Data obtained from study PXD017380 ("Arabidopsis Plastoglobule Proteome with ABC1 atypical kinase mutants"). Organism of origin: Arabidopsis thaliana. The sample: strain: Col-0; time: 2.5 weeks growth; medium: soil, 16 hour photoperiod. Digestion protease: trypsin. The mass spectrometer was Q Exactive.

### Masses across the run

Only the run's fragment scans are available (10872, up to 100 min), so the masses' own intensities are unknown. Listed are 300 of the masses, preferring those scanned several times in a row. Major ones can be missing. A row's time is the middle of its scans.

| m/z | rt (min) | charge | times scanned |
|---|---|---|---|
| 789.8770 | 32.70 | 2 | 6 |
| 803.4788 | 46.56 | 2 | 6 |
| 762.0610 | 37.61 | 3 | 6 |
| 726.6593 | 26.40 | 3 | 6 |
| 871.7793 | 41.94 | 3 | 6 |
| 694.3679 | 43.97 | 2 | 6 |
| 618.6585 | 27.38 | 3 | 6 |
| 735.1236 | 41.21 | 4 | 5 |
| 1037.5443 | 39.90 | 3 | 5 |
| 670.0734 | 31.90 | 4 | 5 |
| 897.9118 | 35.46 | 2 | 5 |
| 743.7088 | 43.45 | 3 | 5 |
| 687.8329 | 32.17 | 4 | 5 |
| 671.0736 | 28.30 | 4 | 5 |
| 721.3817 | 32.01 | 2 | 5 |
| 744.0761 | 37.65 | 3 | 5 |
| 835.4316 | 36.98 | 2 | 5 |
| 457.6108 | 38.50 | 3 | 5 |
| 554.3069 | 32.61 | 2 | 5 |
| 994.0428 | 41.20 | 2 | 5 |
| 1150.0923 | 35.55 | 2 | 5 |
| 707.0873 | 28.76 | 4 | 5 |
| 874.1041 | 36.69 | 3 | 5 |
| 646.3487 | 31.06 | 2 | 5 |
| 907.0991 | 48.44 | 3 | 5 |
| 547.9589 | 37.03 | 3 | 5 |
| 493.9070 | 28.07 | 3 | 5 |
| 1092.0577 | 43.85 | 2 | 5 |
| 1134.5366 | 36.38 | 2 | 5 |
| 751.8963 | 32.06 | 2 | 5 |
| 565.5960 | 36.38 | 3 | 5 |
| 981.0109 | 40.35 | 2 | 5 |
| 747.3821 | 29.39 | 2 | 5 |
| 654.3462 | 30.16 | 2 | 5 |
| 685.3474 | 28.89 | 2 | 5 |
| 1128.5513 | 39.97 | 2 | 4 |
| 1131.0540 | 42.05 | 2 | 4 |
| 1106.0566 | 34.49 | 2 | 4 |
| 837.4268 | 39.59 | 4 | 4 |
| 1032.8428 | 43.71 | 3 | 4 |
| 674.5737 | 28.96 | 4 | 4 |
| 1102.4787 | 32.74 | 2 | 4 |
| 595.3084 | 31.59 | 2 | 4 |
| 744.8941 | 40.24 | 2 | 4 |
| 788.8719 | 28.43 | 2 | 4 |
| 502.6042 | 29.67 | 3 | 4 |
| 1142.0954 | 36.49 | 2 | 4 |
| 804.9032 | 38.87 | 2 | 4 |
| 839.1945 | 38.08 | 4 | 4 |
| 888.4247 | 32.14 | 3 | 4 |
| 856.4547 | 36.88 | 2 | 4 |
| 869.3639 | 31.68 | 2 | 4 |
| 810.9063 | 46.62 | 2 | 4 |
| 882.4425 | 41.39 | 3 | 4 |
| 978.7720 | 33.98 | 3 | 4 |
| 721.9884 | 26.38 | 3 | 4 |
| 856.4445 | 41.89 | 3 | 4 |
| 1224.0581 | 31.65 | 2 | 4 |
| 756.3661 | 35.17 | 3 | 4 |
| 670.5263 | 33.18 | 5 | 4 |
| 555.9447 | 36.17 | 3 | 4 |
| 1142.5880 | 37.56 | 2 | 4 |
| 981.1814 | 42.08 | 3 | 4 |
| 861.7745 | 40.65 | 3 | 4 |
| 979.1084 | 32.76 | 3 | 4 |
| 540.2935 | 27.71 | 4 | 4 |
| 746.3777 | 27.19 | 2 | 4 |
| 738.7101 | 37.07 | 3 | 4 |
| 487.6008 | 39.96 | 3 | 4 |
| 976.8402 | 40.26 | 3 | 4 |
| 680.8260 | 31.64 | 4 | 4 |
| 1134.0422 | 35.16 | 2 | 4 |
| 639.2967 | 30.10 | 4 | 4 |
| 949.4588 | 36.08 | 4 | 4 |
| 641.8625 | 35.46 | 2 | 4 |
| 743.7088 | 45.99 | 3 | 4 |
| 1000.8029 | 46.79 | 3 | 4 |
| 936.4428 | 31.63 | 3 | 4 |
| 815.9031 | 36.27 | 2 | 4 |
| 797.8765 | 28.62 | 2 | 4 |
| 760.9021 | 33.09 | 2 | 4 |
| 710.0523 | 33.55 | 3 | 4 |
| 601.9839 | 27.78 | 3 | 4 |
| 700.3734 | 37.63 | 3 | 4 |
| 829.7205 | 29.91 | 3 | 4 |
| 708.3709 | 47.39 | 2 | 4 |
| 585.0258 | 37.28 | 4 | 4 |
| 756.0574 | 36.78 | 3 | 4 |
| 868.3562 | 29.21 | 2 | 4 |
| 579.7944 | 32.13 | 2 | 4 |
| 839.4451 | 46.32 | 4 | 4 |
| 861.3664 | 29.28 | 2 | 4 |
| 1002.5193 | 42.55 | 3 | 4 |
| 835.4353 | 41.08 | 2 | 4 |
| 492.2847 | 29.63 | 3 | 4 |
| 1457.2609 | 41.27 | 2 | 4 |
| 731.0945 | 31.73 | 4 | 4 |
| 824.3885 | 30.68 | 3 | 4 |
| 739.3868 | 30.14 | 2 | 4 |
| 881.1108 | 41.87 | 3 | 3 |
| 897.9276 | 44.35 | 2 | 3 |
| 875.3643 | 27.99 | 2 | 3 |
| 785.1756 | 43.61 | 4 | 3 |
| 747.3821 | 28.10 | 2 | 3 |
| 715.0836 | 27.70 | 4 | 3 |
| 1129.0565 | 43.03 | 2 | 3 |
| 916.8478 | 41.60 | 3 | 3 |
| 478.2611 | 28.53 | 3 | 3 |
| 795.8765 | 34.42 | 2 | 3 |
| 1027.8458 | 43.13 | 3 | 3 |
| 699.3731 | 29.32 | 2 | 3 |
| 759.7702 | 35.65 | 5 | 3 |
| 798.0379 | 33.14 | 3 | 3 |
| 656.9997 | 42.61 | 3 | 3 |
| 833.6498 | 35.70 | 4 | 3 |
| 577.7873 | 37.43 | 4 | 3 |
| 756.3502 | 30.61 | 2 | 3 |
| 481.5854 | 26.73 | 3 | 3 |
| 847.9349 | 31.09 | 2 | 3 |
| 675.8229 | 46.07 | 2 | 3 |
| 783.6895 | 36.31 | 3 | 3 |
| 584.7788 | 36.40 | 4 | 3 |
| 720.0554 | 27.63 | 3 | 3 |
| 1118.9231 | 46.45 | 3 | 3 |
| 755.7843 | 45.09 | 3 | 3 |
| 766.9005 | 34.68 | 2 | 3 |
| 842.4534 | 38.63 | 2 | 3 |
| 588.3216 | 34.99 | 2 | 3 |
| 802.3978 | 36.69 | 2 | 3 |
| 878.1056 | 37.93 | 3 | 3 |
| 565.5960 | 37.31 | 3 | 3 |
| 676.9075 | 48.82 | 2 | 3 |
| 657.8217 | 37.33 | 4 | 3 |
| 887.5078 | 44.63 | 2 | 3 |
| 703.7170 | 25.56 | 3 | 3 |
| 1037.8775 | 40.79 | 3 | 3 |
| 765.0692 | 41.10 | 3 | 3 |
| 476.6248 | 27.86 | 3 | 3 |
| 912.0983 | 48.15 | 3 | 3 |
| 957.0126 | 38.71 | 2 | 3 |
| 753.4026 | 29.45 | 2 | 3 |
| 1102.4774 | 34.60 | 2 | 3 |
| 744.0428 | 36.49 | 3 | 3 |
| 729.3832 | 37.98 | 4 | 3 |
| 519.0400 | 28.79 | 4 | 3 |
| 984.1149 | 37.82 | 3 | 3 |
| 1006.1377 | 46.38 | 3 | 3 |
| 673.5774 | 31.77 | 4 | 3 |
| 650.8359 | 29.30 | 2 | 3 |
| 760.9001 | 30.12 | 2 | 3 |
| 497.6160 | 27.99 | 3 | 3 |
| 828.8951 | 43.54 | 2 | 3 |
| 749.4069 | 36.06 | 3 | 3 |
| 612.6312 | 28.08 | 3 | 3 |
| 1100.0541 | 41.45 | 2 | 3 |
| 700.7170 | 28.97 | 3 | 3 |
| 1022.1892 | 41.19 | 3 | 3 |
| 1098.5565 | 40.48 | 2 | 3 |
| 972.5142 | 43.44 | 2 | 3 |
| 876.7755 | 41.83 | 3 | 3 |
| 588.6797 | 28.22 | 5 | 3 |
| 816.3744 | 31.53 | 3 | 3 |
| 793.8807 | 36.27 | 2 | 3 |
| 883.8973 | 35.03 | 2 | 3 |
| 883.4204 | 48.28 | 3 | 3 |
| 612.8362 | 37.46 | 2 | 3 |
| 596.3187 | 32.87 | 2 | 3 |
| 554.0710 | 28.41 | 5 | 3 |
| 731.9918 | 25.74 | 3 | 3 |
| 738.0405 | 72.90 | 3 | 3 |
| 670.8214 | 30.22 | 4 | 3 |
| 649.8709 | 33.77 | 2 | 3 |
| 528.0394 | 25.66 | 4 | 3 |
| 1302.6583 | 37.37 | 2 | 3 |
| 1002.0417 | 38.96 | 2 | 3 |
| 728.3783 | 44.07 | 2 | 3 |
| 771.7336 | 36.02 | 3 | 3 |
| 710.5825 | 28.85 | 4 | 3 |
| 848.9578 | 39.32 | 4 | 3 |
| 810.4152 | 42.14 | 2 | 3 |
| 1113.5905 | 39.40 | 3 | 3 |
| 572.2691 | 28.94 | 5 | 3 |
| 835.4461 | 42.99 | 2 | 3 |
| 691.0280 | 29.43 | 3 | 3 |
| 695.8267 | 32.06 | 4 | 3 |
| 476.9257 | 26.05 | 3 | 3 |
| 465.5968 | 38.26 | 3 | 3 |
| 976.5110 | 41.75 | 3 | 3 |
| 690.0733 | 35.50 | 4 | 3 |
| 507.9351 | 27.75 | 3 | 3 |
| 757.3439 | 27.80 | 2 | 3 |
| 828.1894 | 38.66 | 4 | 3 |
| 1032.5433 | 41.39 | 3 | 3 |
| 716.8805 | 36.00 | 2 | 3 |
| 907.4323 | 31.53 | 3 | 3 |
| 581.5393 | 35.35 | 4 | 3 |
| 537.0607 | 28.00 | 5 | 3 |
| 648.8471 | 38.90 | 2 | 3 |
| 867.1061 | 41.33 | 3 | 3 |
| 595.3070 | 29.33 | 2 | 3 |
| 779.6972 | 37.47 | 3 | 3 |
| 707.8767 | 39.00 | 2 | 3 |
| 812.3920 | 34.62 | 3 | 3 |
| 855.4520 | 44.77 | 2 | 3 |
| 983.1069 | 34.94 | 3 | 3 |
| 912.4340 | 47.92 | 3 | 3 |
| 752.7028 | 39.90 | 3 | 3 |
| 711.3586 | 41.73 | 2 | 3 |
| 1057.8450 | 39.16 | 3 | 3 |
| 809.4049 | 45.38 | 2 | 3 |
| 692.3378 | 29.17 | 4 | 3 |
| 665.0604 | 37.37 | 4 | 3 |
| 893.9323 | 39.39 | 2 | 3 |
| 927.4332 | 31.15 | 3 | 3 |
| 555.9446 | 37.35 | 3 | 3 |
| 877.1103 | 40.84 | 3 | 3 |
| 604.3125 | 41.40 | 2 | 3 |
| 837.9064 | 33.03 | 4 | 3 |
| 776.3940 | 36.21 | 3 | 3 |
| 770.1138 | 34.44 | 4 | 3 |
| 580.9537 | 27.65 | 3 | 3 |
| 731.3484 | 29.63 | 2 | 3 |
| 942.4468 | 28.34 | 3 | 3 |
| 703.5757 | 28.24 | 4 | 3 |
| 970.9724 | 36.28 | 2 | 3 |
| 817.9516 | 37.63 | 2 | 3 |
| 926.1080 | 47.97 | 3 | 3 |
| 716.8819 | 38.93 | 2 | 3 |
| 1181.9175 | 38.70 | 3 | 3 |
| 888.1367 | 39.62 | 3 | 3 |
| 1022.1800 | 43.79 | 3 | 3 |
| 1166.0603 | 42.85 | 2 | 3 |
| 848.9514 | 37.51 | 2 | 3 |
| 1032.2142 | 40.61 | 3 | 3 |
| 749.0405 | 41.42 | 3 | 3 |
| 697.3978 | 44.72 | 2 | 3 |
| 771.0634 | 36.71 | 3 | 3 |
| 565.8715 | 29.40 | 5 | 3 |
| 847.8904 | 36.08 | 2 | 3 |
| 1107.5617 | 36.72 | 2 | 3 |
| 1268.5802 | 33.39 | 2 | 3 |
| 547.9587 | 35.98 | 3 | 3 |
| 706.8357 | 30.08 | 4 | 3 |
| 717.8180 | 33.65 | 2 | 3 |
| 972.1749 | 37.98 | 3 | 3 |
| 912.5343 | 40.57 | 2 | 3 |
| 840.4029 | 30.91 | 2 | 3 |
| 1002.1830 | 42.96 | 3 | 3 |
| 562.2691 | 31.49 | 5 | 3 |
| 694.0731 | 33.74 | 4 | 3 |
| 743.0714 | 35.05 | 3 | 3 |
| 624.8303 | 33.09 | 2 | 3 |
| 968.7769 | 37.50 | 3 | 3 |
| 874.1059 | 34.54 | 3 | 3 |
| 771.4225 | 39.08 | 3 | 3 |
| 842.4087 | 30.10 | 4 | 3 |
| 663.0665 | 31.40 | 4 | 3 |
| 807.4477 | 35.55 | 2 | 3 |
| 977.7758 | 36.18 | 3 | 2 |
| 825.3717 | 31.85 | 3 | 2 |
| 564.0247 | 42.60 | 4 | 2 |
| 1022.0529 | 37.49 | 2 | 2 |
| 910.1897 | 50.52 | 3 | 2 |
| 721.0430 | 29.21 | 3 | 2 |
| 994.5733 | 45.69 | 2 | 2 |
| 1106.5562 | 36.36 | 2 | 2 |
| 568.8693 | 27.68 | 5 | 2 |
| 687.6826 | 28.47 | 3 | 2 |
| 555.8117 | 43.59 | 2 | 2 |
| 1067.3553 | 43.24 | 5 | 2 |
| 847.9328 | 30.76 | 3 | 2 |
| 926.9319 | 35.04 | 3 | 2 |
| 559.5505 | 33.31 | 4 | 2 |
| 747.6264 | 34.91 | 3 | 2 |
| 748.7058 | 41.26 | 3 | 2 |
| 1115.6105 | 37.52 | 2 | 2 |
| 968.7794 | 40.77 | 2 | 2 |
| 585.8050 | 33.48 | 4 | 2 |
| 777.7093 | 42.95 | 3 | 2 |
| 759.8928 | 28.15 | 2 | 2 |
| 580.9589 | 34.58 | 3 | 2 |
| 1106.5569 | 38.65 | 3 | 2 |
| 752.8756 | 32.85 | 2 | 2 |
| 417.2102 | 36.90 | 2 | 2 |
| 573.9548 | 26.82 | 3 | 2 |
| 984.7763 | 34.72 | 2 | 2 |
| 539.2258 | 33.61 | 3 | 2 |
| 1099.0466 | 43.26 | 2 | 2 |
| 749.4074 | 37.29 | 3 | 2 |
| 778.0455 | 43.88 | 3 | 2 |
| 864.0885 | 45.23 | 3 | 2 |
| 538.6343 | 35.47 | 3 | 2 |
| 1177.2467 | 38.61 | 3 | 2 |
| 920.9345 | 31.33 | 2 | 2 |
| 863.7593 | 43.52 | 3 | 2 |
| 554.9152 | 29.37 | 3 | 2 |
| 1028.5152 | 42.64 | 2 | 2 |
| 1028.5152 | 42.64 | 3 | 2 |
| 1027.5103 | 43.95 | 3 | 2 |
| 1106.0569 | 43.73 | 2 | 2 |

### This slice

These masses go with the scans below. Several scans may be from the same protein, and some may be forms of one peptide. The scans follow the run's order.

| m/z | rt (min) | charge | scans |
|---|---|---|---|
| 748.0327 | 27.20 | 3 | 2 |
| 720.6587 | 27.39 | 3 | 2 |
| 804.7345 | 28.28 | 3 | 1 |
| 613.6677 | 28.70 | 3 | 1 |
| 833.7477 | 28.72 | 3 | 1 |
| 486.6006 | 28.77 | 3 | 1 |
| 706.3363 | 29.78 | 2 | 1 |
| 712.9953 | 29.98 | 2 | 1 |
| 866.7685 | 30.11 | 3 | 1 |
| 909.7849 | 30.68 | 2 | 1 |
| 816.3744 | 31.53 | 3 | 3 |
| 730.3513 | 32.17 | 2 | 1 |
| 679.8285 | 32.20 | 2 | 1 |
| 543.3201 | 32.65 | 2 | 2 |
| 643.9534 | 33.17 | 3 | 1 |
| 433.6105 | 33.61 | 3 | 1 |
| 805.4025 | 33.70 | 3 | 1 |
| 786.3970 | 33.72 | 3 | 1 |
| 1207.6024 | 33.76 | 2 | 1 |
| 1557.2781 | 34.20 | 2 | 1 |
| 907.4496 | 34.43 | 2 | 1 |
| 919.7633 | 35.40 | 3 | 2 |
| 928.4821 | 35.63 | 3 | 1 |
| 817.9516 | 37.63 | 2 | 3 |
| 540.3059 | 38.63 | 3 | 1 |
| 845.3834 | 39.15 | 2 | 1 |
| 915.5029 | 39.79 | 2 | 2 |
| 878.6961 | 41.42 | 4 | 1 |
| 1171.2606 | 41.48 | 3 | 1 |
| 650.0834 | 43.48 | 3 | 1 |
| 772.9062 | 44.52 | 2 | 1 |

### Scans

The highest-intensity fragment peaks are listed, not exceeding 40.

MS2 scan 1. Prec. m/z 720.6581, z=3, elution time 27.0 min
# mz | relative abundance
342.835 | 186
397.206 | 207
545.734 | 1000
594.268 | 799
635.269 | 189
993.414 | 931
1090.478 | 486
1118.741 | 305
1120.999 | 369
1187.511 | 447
Shortlist:
* VEVSIGGESDPPPSSSGSGGDDK, 60%
Annotation: {"y12++": 545.734, "y11": 993.414, "y13++": 594.268, "y12": 1090.478, "y13": 1187.511, "b4-H2O": 397.206, "y7": 635.269}

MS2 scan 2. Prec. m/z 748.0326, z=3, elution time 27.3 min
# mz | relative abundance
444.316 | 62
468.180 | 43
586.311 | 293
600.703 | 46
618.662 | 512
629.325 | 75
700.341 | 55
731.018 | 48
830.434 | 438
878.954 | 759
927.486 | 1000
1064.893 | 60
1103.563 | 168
Shortlist:
* GESDPPPSSSGSGGDDKQIALLK, 60%
Annotation: {"y19++": 927.486, "y18++": 878.954, "y17++": 830.434, "y4": 444.316, "b5-H2O": 468.180}

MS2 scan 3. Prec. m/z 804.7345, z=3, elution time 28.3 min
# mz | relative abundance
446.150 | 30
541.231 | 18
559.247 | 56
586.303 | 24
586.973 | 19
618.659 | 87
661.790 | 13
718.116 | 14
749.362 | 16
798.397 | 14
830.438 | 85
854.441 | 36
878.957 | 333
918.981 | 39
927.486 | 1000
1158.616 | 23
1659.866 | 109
Shortlist:
* IGGESDPPPSSSGSGGDDKQIALLK, 60%
Annotation: {"y19++": 927.486, "y18++": 878.957, "y17": 1659.866, "y17++": 830.438, "b6": 559.247, "y19-NH3++": 918.981, "b6-H2O": 541.231}

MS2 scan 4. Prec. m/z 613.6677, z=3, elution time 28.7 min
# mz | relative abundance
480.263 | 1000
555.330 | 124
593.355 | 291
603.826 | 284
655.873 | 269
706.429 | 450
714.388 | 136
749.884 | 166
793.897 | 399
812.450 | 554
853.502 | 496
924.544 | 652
Shortlist:
* NTDVVNSK[+57.0215]AFLLPHAR, 90%
Annotation: {"y4": 480.263, "y8": 924.544, "y14++": 812.450, "y7": 853.502, "y6": 706.429, "y5": 593.355, "y11++": 655.873, "y9++": 555.330}

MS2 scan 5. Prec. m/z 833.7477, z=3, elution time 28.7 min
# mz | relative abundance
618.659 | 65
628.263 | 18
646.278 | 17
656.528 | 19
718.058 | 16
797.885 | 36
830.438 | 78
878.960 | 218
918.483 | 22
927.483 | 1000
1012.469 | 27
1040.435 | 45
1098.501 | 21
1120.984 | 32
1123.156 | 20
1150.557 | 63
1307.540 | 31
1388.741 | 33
Shortlist:
* SIGGESDPPPSSSGSGGDDKQIALLK, 60%
Annotation: {"y19++": 927.483, "y18++": 878.960, "y17++": 830.438, "y14": 1388.741, "y19-H2O++": 918.483, "b7-H2O": 628.263, "b7": 646.278}

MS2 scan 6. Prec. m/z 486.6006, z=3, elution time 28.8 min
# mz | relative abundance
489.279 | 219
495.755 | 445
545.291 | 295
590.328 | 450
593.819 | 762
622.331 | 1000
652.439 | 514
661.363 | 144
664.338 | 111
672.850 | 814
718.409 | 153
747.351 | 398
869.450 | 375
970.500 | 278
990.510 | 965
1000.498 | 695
Shortlist:
* ITGPVGK[+57.0215]EMLMPK, 30%
* LTGPVGK[+57.0215]EMLMPK, 30%
* ITGPVGKE[+57.0215]MLMPK, 5%
Annotation under the best match: {"y11++": 622.331, "y8": 990.510, "y12++": 672.850, "y10++": 593.819, "y8++": 495.755, "y9++": 545.291, "b9": 970.500, "y12-NH3++": 664.338}

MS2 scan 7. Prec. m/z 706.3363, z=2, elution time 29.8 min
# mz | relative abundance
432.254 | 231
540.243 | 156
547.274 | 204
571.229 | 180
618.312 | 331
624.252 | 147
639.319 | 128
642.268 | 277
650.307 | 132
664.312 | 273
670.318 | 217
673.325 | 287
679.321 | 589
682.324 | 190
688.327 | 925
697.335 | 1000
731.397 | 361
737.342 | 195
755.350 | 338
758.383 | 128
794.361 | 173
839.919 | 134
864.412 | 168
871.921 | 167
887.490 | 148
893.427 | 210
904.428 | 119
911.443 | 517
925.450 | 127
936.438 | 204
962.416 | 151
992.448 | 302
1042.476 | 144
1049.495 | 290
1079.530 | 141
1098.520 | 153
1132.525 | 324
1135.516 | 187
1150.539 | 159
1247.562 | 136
Shortlist:
* EGQSVGVIADGIDK and an aluminium ion in place of three protons (+23.958 Da), position not fixed by the fragments, 40%
Annotation: {"precursor-H2O++": 697.335, "y9": 911.443, "y7": 755.350, "b12-H2O": 1132.525, "y6": 642.268, "y9-H2O": 893.427, "y7-H2O": 737.342, "y5": 571.229, "b12": 1150.539, "b6-H2O": 540.243, "b10-H2O": 962.416, "y6-H2O": 624.252, "y11-H2O": 1079.530, "b13-H2O": 1247.562}

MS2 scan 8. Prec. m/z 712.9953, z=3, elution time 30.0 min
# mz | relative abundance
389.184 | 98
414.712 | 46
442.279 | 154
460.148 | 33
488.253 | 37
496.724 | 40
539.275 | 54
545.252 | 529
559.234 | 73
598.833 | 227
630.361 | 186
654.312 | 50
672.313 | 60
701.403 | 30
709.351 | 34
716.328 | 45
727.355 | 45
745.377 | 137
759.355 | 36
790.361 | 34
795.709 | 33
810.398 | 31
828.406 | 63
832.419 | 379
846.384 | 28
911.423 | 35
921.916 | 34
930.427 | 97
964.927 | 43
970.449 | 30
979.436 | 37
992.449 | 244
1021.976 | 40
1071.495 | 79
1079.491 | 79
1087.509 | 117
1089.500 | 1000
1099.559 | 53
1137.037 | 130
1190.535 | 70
Shortlist:
* SDPSATLSSTTPC[+57.0215]SDSTPLGR, 99%
Annotation: {"y10": 1089.500, "y10++": 545.252, "y8": 832.419, "y9": 992.449, "y6": 630.361, "y4": 442.279, "y7": 745.377, "y10-H2O": 1071.495, "b6": 559.234, "y11": 1190.535, "b7": 672.313, "b7-H2O": 654.312, "y9++": 496.724, "b8": 759.355, "PC[+57.0215]SD internal": 460.148, "b9": 846.384}

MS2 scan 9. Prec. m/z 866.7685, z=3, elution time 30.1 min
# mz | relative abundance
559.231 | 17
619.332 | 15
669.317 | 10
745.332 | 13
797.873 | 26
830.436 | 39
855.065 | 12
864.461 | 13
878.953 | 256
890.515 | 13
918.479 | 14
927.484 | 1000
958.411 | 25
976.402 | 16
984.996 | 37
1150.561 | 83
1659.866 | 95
Shortlist:
* VSIGGESDPPPSSSGSGGDDKQIALLK, 60%
Annotation: {"y19++": 927.484, "y18++": 878.953, "y17": 1659.866, "y17++": 830.436, "y20++": 984.996, "y19-H2O++": 918.479, "b8": 745.332}

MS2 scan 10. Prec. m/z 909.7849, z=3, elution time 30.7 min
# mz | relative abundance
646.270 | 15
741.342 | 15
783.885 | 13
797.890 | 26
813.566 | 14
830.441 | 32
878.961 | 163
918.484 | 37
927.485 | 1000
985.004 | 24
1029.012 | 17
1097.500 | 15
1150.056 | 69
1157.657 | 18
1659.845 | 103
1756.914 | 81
Shortlist:
* EVSIGGESDPPPSSSGSGGDDKQIALLK, 90%
Annotation: {"y19++": 927.485, "y18++": 878.961, "y17": 1659.845, "y18": 1756.914, "y24++": 1150.056, "y19-H2O++": 918.484, "y17++": 830.441, "y20++": 985.004, "y11": 1157.657, "b8-H2O": 741.342, "y7": 813.566}

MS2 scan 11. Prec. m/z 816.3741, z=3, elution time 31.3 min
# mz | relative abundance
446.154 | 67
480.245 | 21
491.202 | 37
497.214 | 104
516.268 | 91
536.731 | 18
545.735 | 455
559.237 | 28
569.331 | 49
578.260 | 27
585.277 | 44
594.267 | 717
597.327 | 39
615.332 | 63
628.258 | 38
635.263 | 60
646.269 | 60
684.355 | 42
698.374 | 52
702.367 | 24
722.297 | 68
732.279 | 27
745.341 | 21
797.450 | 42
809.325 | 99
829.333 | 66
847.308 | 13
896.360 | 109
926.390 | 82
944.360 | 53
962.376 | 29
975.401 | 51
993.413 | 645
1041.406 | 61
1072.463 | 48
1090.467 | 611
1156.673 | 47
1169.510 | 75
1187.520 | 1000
Shortlist:
* SSLVEVSIGGESDPPPSSSGSGGDDK, 90%
Annotation: {"y13": 1187.520, "y13++": 594.267, "y11": 993.413, "y12": 1090.467, "y12++": 545.735, "y10": 896.360, "y11++": 497.214, "y9": 809.325, "b5": 516.268, "y13-H2O": 1169.510, "y8": 722.297, "b6": 615.332, "y7": 635.263, "y11-H2O": 975.401, "y12-H2O": 1072.463, "b7-H2O": 684.355, "b8-H2O": 797.450, "b6-H2O": 597.327, "y5": 491.202, "b7": 702.367, "y12-H2O++": 536.731}

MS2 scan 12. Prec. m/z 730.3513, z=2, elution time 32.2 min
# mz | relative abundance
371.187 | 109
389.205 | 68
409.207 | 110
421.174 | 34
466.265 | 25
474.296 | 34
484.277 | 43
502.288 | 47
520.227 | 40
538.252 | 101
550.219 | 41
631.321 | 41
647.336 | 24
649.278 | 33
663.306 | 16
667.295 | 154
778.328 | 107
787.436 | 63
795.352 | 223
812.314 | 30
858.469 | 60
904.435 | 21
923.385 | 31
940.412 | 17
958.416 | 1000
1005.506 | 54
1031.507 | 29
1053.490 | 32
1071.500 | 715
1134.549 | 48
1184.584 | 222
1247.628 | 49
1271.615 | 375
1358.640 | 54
Shortlist:
* TSSLLYQEEFDK, 99%
Annotation: {"y7": 958.416, "y8": 1071.500, "y10": 1271.615, "y6": 795.352, "y9": 1184.584, "y5": 667.295, "y3": 409.207, "y6-NH3": 778.328, "y4": 538.252, "b4": 389.205, "y11": 1358.640, "b5": 502.288, "b5-H2O": 484.277, "YQEE internal": 550.219, "YQE internal": 421.174, "a5": 474.296, "y5-H2O": 649.278, "y8-H2O": 1053.490, "b6-H2O": 647.336, "b8-H2O": 904.435, "y7-H2O": 940.412}

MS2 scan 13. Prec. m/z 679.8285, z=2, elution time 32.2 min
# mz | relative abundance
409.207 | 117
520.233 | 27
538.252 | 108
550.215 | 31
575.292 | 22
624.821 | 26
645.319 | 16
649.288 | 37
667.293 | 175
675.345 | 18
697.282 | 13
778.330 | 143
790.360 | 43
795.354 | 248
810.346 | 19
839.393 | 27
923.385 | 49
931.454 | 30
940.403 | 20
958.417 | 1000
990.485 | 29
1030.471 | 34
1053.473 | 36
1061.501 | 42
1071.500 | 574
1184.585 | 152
Relative to scan 12, the neutral mass is about 101.05 Da lighter. Recurring here: scan 12's y3, y4, y5, y6, y7, y8 and y9.
Shortlist:
* SSLLYQEEFDK, 99%
Annotation: {"y7": 958.417, "y8": 1071.500, "y6": 795.354, "y5": 667.293, "y9": 1184.585, "y6-NH3": 778.330, "y3": 409.207, "y4": 538.252, "y5-H2O": 649.288, "YQEE internal": 550.215, "y7-H2O": 940.403}

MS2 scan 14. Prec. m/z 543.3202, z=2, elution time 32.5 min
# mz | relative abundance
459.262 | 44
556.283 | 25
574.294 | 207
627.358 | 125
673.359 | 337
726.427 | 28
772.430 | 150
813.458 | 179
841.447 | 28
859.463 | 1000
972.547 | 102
Shortlist:
* LLSVVS[+27.9949]GLNR, 90%
Annotation: {"y8": 859.463, "y6": 673.359, "y5": 574.294, "y7": 772.430, "y9": 972.547, "y4": 459.262, "y8-H2O": 841.447, "y5-H2O": 556.283}

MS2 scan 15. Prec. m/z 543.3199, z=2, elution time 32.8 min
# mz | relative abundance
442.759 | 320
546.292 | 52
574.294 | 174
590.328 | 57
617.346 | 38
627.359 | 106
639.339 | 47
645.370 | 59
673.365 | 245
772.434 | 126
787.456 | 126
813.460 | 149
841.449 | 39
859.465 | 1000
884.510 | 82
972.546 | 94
The same precursor as scan 14 and at about the same time. Recurring here: that scan's y5, y6, y7, y8 and y9.
Shortlist:
* LLSVVS[+27.9949]GLNR, 85%
Annotation: {"y8": 859.465, "y6": 673.365, "y5": 574.294, "y7": 772.434, "y9": 972.546, "y8-H2O": 841.449}

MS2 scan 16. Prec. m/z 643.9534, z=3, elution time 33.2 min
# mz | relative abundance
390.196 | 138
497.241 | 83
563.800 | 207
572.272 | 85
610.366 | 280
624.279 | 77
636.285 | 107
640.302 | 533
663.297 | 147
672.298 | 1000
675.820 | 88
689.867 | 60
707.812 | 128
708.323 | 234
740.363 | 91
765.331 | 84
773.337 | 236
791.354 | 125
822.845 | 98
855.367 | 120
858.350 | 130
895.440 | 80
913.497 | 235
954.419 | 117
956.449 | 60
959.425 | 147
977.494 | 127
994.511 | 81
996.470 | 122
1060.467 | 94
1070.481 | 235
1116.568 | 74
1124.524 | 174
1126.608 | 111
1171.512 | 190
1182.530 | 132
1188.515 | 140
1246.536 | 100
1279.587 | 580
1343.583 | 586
Shortlist:
* ITADDAPGETWHM[+15.9949]VFSH, 90%
* ITADDAPGETWHMVFSH[+15.9949], 5%
Annotation under the best match: {"y11++": 672.298, "y11": 1343.583, "y11-CH4SO": 1279.587, "y11-CH4SO++": 640.302, "y6": 773.337, "y9-H2O": 1171.512, "y11-H2O++": 663.297, "y7": 959.425, "y10-CH4SO": 1182.530, "y15++": 858.350, "y12++": 707.812, "y8-CH4SO": 996.470, "y5": 636.285, "y10": 1246.536, "y14++": 822.845, "y8": 1060.467, "y12-CH4SO++": 675.820, "y13++": 765.331}

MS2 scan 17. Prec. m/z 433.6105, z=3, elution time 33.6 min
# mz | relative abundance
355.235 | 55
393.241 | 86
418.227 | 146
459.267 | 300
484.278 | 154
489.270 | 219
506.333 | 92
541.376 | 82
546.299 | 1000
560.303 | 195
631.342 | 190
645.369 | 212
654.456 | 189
Shortlist:
* LKLLSVVSGLNR, 90%
Annotation: {"y5": 546.299, "y4": 459.267, "y6": 645.369, "b6": 654.456}
Another precursor seems to contribute: LIQELAAAAAAEK [z=3] - b3 355.235, y4 418.227, b4 484.278, y5 489.270, y6 560.303, y7 631.342

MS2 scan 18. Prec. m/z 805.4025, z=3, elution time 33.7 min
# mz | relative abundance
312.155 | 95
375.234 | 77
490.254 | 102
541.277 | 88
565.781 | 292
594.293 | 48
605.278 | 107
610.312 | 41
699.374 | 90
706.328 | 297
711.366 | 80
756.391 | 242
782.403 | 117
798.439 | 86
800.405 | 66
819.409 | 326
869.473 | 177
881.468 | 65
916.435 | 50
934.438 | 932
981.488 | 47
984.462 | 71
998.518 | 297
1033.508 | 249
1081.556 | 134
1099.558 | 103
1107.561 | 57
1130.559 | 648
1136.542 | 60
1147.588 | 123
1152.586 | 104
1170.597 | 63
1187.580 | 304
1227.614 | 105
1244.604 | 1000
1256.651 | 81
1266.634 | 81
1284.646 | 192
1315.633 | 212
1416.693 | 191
Shortlist:
* AEVAAK[+57.0215]ELETAGGPVDLTDDLDK, 60%
* AEVAAKE[+57.0215]LETAGGPVDLTDDLDK, 10%
Annotation under the best match: {"y12": 1244.604, "y8": 934.438, "y10": 1130.559, "y7": 819.409, "y11": 1187.580, "y6": 706.328, "b9": 998.518, "y10++": 565.781, "y9": 1033.508, "b7": 756.391, "y13": 1315.633, "b13": 1284.646, "y14": 1416.693, "b8": 869.473, "b10-H2O": 1081.556, "y5": 605.278, "b12": 1227.614, "b11-H2O": 1152.586, "b10": 1099.558, "y4": 490.254, "PVD internal": 312.155, "b10-H2O++": 541.277, "b13-H2O": 1266.634, "a13": 1256.651, "b11": 1170.597, "y21++": 1107.561, "y8-H2O": 916.435, "y11++": 594.293, "b9-NH3": 981.488}

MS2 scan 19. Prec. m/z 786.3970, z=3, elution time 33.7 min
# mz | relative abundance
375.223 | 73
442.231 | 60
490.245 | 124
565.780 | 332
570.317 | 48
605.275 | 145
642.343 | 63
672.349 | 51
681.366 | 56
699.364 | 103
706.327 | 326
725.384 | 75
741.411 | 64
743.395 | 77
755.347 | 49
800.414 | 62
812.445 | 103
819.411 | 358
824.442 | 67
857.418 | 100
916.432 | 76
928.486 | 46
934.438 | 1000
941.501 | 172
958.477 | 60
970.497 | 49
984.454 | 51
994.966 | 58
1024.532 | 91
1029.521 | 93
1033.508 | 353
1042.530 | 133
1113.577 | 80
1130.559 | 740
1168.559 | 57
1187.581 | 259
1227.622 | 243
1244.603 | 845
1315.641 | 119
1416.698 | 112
Shortlist:
* AEVAAKELETAGGPVDLTDDLDK, 99%
Annotation: {"y8": 934.438, "y12": 1244.603, "y10": 1130.559, "y7": 819.411, "y9": 1033.508, "y10++": 565.780, "y6": 706.327, "y11": 1187.581, "b13": 1227.622, "b9": 941.501, "y5": 605.275, "b10": 1042.530, "y4": 490.245, "y13": 1315.641, "y14": 1416.698, "b7": 699.364, "b8": 812.445, "y20++": 1029.521, "b10-H2O": 1024.532, "b11": 1113.577, "y8-H2O": 916.432, "y3": 375.223, "b5": 442.231, "y18++": 958.477, "b7-H2O": 681.366, "b6": 570.317}

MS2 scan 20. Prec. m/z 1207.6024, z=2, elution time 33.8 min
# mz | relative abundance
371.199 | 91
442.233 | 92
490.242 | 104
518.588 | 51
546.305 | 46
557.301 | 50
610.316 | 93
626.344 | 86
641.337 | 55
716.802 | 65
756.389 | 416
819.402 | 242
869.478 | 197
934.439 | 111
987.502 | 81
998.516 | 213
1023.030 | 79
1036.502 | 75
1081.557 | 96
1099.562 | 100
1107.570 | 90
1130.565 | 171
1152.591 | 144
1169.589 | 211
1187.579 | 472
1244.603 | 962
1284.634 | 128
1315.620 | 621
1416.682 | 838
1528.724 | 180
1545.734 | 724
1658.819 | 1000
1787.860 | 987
Against scan 19, this peptide measures about 57.02 Da heavier. Recurring here: that scan's y4, y7, y8, y10, y11, y12, y13 and y14. Shifted by that mass: scan 19's b7 to 756.389, b8 to 869.478, b9 to 998.516, b10 to 1099.562, b13 to 1284.634.
Shortlist:
* AEVAAK[+57.0215]ELETAGGPVDLTDDLDK, 85%
Annotation: {"y16": 1658.819, "y17": 1787.860, "y12": 1244.603, "y14": 1416.682, "y15": 1545.734, "y13": 1315.620, "y11": 1187.579, "b7": 756.389, "y7": 819.402, "b9": 998.516, "y11-H2O": 1169.589, "b8": 869.478, "y15-NH3": 1528.724, "y10": 1130.565, "b11-H2O": 1152.591, "b13": 1284.634, "y8": 934.439, "y4": 490.242, "b10": 1099.562, "b10-H2O": 1081.557, "b6-NH3": 610.316, "b5": 442.233, "b4": 371.199, "y21++": 1107.570}

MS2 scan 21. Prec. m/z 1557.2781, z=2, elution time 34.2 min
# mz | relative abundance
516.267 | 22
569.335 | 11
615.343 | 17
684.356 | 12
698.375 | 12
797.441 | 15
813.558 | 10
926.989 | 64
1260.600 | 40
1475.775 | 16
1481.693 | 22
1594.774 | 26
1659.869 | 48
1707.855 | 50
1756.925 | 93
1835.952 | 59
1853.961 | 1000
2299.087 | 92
Against scan 10, this peptide measures about 386.21 Da heavier. Recurring here: that scan's y7, y17 and y18.
Shortlist:
* SSLVEVSIGGESDPPPSSSGSGGDDKQIALLK, 90%
Annotation: {"y19": 1853.961, "y18": 1756.925, "y24": 2299.087, "y19-H2O": 1835.952, "y17": 1659.869, "b13": 1260.600, "b5": 516.267, "b6": 615.343, "y15": 1475.775, "b8-H2O": 797.441, "b7-H2O": 684.356, "y7": 813.558}

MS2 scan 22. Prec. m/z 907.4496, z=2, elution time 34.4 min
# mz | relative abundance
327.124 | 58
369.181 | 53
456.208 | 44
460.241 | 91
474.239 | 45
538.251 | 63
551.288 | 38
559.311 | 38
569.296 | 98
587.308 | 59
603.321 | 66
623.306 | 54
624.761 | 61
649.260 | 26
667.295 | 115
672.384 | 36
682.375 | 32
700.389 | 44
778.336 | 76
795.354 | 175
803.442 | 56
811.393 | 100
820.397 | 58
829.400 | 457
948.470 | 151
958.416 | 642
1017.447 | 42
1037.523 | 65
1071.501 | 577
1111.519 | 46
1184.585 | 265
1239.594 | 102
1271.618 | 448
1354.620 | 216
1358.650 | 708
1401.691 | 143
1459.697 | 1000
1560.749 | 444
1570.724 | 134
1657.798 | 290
Compared with scan 12, this peptide measures about 354.20 Da heavier. The peaks in common include scan 12's y4, y5, y6, y7, y8, y9, y10 and y11.
Shortlist:
* GVPTTSSLLYQEEFDK, 99%
Annotation: {"y12": 1459.697, "y11": 1358.650, "y7": 958.416, "y8": 1071.501, "y14++": 829.400, "y10": 1271.618, "y13": 1560.749, "y14": 1657.798, "y9": 1184.585, "y6": 795.354, "y5": 667.295, "y4": 538.251, "PTTSSL internal": 587.308, "y14-H2O++": 820.397}

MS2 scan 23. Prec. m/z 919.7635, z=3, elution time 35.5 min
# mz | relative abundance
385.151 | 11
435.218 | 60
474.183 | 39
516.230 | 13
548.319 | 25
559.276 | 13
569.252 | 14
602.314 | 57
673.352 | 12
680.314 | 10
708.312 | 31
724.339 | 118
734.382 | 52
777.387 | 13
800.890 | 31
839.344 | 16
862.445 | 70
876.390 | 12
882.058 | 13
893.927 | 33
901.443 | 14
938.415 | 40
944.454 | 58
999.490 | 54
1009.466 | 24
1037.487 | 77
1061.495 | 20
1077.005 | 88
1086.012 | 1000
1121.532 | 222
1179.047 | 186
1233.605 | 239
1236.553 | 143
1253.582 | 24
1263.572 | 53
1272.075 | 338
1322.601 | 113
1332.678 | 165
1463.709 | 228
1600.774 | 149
Relative to scan 16, the neutral mass is about 827.43 Da heavier. Shifted by that mass, divided by the ion's charge: scan 16's y5 to 1463.709 (y12 here), y6 to 1600.774 (y13 here), y11++ to 1086.012 (y18++ here), y12++ to 1121.532 (y19++ here), y13++ to 1179.047 (y20++ here).
Shortlist:
* ITADDAPGETWHMVFSHQGEIPYR, 99%
Annotation: {"y18++": 1086.012, "y22++": 1272.075, "y10": 1233.605, "y12": 1463.709, "y19++": 1121.532, "y20++": 1179.047, "y11": 1332.678, "y13": 1600.774, "y21++": 1236.553, "y23++": 1322.601, "y18-H2O++": 1077.005, "y17++": 1037.487, "y7": 862.445, "y15++": 944.454, "y22-NH3++": 1263.572, "y6": 734.382, "y14++": 893.927, "PGETWH internal": 708.312, "y13++": 800.890, "y4": 548.319, "b6-H2O": 569.252, "b5": 516.230}

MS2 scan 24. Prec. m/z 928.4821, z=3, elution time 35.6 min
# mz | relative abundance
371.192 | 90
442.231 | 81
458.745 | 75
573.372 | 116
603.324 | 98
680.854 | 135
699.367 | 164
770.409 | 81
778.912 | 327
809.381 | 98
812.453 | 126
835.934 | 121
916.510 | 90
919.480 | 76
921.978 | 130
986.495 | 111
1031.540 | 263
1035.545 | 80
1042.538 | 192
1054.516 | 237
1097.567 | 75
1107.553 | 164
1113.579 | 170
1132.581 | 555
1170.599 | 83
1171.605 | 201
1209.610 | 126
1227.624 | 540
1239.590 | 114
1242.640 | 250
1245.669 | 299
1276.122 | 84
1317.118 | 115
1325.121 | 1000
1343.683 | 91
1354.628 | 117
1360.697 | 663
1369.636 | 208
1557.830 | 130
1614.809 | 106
Relative to scan 19, the neutral mass is about 426.26 Da heavier. Recurring here: that scan's b5, b7, b8, b10, b11 and b13. Moved by the same mass: scan 19's y4 to 916.510 (y8 here), y5 to 1031.540 (y9 here), y6 to 1132.581 (y10 here), y7 to 1245.669 (y11 here), y8 to 1360.697 (y12 here).
Shortlist:
* AEVAAKELETAGGPVDLTDDLDKLQGK, 99%
Annotation: {"y12": 1360.697, "y10": 1132.581, "b13": 1227.624, "y14++": 778.912, "y11": 1245.669, "y9": 1031.540, "y24++": 1242.640, "y22++": 1171.605, "b10": 1042.538, "b11": 1113.579, "b7": 699.367, "y21++": 1107.553, "y12++": 680.854, "y18++": 921.978, "b13-H2O": 1209.610, "b8": 812.453, "y16++": 835.934, "y5": 573.372, "y19++": 986.495, "y12-NH3": 1343.683, "b4": 371.192, "y8": 916.510, "b12": 1170.599, "b5": 442.231, "y14-NH3++": 770.409}

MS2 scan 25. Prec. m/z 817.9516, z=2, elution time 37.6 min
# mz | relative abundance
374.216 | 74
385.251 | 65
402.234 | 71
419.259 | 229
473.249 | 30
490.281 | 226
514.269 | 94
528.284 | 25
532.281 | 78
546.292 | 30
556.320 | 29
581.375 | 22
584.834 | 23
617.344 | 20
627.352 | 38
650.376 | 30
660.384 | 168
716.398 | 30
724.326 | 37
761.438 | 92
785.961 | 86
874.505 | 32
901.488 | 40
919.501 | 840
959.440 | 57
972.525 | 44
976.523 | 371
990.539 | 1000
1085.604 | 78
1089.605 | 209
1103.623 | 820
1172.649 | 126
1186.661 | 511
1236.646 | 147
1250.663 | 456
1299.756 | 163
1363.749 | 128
Shortlist:
* ATVIM[+15.9949]LATGTGIAPFR, 99%
Annotation: {"y10": 990.539, "y9": 919.501, "y11": 1103.623, "y12-CH4SO": 1186.661, "y12": 1250.663, "y4": 490.281, "y6": 660.384, "y13": 1363.749, "b5-H2O": 514.269, "y7": 761.438, "y11-H2O": 1085.604, "b5": 532.281, "b4": 385.251, "y10-H2O": 972.525, "y9-H2O": 901.488, "b6-H2O": 627.352, "b7": 716.398, "y4-NH3": 473.249}

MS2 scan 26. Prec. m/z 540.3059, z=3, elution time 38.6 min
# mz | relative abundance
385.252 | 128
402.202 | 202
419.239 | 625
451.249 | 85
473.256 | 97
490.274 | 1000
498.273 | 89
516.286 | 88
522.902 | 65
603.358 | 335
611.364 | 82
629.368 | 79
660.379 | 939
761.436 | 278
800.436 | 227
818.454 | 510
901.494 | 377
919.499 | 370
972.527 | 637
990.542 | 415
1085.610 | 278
Relative to scan 25, the neutral mass is about 15.99 Da lighter. Recurring here: that scan's b4, y4, y6, y7, y9 and y10. Shifted by that mass: scan 25's b5 to 516.286.
Shortlist:
* ATVIMLATGTGIAPFR, 99%
Annotation: {"y4": 490.274, "y6": 660.379, "y10-H2O": 972.527, "y3": 419.239, "y8": 818.454, "y10": 990.542, "y9-H2O": 901.494, "y9": 919.499, "y5": 603.358, "y7": 761.436, "y11-H2O": 1085.610, "y8-H2O": 800.436, "b4": 385.252, "y4-NH3": 473.256, "b5-H2O": 498.273, "b5": 516.286, "y9-H2O++": 451.249, "b6-H2O": 611.364, "b6": 629.368}

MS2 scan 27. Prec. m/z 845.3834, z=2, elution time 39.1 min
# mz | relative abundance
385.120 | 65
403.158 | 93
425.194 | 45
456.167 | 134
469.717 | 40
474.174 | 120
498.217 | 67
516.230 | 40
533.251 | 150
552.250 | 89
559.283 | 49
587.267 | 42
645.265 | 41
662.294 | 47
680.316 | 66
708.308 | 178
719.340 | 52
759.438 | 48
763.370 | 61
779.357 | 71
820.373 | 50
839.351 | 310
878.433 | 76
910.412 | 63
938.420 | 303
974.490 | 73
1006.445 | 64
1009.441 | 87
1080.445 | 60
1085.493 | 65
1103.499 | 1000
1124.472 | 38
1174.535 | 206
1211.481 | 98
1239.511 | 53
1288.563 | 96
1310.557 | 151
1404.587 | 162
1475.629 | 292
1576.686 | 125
Compared with scan 23, this peptide measures about 1067.52 Da lighter. Shared peaks include that scan's b5. Shifted by that mass, divided by the ion's charge: scan 23's y13 to 533.251 (y4 here), y18++ to 552.250 (y9++ here).
Shortlist:
* ITADDAPGETWHMVF, 99%
Annotation: {"y9": 1103.499, "y13": 1475.629, "y10": 1174.535, "PGETWH internal": 708.308, "y12": 1404.587, "y4": 533.251, "y14": 1576.686, "y9++": 552.250, "b5-H2O": 498.217, "y9-H2O": 1085.493, "y8": 1006.445, "y5": 719.340, "y6": 820.373, "TWH internal": 425.194, "b6": 587.267, "b5": 516.230}

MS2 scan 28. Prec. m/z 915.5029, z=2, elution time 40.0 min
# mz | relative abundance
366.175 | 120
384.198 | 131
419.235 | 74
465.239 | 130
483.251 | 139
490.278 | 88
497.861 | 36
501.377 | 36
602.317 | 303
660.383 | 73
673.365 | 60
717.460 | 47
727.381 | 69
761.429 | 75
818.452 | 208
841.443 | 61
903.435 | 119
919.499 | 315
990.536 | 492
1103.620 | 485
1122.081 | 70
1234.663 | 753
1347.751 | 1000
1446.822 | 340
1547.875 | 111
Compared with scan 26, the neutral mass is about 211.10 Da heavier. Shared peaks include scan 26's y4, y6, y7, y8, y9 and y10. Moved by the same mass: scan 26's b5 to 727.381 (b7 here).
Shortlist:
* PNATVIMLATGTGIAPFR, 99%
Annotation: {"y13": 1347.751, "y12": 1234.663, "y10": 990.536, "y11": 1103.620, "y14": 1446.822, "y9": 919.499, "y8": 818.452, "b5": 483.251, "b4-H2O": 366.175, "y15": 1547.875, "y4": 490.278, "y7": 761.429, "y6": 660.383, "b7": 727.381}

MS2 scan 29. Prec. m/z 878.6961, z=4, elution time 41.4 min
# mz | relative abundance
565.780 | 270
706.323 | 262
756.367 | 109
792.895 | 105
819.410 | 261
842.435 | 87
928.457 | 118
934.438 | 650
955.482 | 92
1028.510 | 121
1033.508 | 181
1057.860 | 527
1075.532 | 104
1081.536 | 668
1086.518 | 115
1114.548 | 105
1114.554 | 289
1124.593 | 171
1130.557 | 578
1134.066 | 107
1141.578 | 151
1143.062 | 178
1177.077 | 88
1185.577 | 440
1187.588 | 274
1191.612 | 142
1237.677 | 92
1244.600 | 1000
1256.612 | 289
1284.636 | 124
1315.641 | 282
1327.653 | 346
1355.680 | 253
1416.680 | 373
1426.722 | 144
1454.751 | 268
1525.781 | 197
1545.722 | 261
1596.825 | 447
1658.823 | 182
Relative to scan 20, the neutral mass is about 1097.57 Da heavier. Recurring here: that scan's y8, y10, y11, y12, y13, y14, y15 and y16.
Shortlist:
* GLVASVDDLERAEVAAKELETAGGPVDLTDDLDK, 99%
Annotation: {"y12": 1244.600, "y31+++": 1081.536, "y8": 934.438, "y10": 1130.557, "y30+++": 1057.860, "b16": 1596.825, "y14": 1416.680, "y32+++": 1114.554, "y13": 1315.641, "y11": 1187.588, "y10++": 565.780, "b14": 1454.751, "y6": 706.323, "y15": 1545.722, "y7": 819.410, "b13": 1355.680, "b15": 1525.781, "y16": 1658.823, "y9": 1033.508, "y27-H2O++": 1426.722, "b24++": 1191.612}

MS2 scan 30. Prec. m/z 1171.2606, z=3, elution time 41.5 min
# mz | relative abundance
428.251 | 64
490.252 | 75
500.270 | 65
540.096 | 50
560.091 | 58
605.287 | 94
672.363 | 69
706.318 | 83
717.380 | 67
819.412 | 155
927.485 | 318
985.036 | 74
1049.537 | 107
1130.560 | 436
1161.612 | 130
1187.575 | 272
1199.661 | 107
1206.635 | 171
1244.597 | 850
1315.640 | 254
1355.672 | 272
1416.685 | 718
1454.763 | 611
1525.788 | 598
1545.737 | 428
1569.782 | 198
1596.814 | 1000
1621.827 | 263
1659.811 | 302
Same neutral mass as scan 29, at another charge and at about the same time. Recurring here: scan 29's y6, y7, y10, y11, y12, y13, y14 and y15.
Shortlist:
* GLVASVDDLERAEVAAKELETAGGPVDLTDDLDK, 99%
Annotation: {"b16": 1596.814, "y12": 1244.597, "y14": 1416.685, "b14": 1454.763, "b15": 1525.788, "y10": 1130.560, "y15": 1545.737, "b18++": 927.485, "b13": 1355.672, "y11": 1187.575, "y31++": 1621.827, "y13": 1315.640, "y7": 819.412, "y5": 605.287, "y6": 706.318, "y4": 490.252, "KELE internal": 500.270, "b5": 428.251}

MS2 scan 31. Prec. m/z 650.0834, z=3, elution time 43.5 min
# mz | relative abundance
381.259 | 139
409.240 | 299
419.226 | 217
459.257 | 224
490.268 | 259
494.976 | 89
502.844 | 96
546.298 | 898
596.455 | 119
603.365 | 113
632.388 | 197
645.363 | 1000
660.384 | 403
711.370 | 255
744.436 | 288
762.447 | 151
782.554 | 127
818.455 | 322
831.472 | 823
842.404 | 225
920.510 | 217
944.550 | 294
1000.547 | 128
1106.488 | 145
Shortlist:
* [-17.0265]-QIALLKLKLLSVVSGLNR, 90%
Annotation: {"y6": 645.363, "y5": 546.298, "y8": 831.472, "b4": 409.240, "y9": 944.550, "y7": 744.436, "b9++": 502.844}

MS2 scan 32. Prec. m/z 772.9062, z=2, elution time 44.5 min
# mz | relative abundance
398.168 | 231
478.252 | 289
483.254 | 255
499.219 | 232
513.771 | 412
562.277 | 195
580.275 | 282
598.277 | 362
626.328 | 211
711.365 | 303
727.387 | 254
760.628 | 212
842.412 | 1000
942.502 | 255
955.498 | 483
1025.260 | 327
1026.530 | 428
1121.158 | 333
Shortlist:
* DPNATVIMLATGTGIA, 90%
Annotation: {"b8": 842.412, "b9": 955.498, "b10": 1026.530, "b6": 598.277, "b7": 711.365, "b6-H2O": 580.275, "PNATV internal": 483.254, "b5": 499.219, "b4": 398.168}

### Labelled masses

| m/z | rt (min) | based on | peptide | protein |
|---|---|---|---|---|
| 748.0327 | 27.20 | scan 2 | GESDPPPSSSGSGGDDKQIALLK (uncertain) | PAP6, if the peptide is right |
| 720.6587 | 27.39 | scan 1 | VEVSIGGESDPPPSSSGSGGDDK (uncertain) | PAP6, if the peptide is right |
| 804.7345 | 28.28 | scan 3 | IGGESDPPPSSSGSGGDDKQIALLK (uncertain) | PAP6, if the peptide is right |
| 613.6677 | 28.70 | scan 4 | NTDVVNSK[+57.0215]AFLLPHAR | CYP28 |
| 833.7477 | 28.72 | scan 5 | SIGGESDPPPSSSGSGGDDKQIALLK (uncertain) | PAP6, if the peptide is right |
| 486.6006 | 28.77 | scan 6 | ITGPVGK[+57.0215]EMLMPK (only a guess) | LFNR2 (or a close relative), if the peptide is right |
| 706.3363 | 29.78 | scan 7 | EGQSVGVIADGIDK with an aluminium ion in place of three protons (+23.958 Da); the site is not settled (only a guess) | LFNR2, if the peptide is right |
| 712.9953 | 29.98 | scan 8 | SDPSATLSSTTPC[+57.0215]SDSTPLGR | CYP28 |
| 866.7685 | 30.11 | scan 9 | VSIGGESDPPPSSSGSGGDDKQIALLK (uncertain) | PAP6, if the peptide is right |
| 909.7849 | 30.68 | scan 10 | EVSIGGESDPPPSSSGSGGDDKQIALLK | PAP6 |
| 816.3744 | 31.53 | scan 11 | SSLVEVSIGGESDPPPSSSGSGGDDK | PAP6 |
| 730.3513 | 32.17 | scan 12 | TSSLLYQEEFDK | LFNR2 |
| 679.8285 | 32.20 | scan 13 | SSLLYQEEFDK | LFNR2 |
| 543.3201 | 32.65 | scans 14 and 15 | LLSVVS[+27.9949]GLNR | PAP6 |
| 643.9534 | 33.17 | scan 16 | ITADDAPGETWHM[+15.9949]VFSH (site uncertain) | LFNR2 |
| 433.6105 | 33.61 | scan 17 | LKLLSVVSGLNR | PAP6 |
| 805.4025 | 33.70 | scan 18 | AEVAAK[+57.0215]ELETAGGPVDLTDDLDK (uncertain) | PAP6, if the peptide is right |
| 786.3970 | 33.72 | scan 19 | AEVAAKELETAGGPVDLTDDLDK | PAP6 |
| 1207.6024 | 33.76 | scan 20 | AEVAAK[+57.0215]ELETAGGPVDLTDDLDK | PAP6 |
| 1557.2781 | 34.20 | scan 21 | SSLVEVSIGGESDPPPSSSGSGGDDKQIALLK | PAP6 |
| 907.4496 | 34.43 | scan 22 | GVPTTSSLLYQEEFDK | LFNR2 |
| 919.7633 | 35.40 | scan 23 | ITADDAPGETWHMVFSHQGEIPYR | LFNR2 |
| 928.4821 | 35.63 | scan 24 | AEVAAKELETAGGPVDLTDDLDKLQGK | PAP6 |
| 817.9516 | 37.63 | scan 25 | ATVIM[+15.9949]LATGTGIAPFR | LFNR2 |
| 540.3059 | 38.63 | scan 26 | ATVIMLATGTGIAPFR | LFNR2 |
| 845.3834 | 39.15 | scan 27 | ITADDAPGETWHMVF | LFNR2 |
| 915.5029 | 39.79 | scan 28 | PNATVIMLATGTGIAPFR | LFNR2 |
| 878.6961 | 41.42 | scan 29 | GLVASVDDLERAEVAAKELETAGGPVDLTDDLDK | PAP6 |
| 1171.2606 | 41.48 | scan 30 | GLVASVDDLERAEVAAKELETAGGPVDLTDDLDK | PAP6 |
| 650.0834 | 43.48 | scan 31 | [-17.0265]-QIALLKLKLLSVVSGLNR | PAP6 |
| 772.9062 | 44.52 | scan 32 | DPNATVIMLATGTGIA | LFNR2 |

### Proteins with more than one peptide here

- Scans 4 and 8: 2 peptides of Peptidyl-prolyl cis-trans isomerase CYP28, chloroplastic (CYP28, O65220). These scans cover residues 58-78 and 145-160 of its 281 residues.
- Scans 10, 11, 14, 15, 17, 19, 20, 21, 24, 29, 30 and 31: 9 peptides of Plastid-lipid-associated protein 6, chloroplastic (PAP6, Q9LW57). These scans cover residues 57-138 of its 284 residues. Scans 1, 2, 3, 5, 9 and 18 may belong here too.
- Scans 12, 13, 16, 22, 23, 25, 26, 27, 28 and 32: 9 peptides of Ferredoxin--NADP reductase, leaf isozyme 2, chloroplastic (LFNR2, Q8W493). These scans cover residues 103-126, 215-233 and 258-273 of its 369 residues. Scans 6 and 7 may belong here too.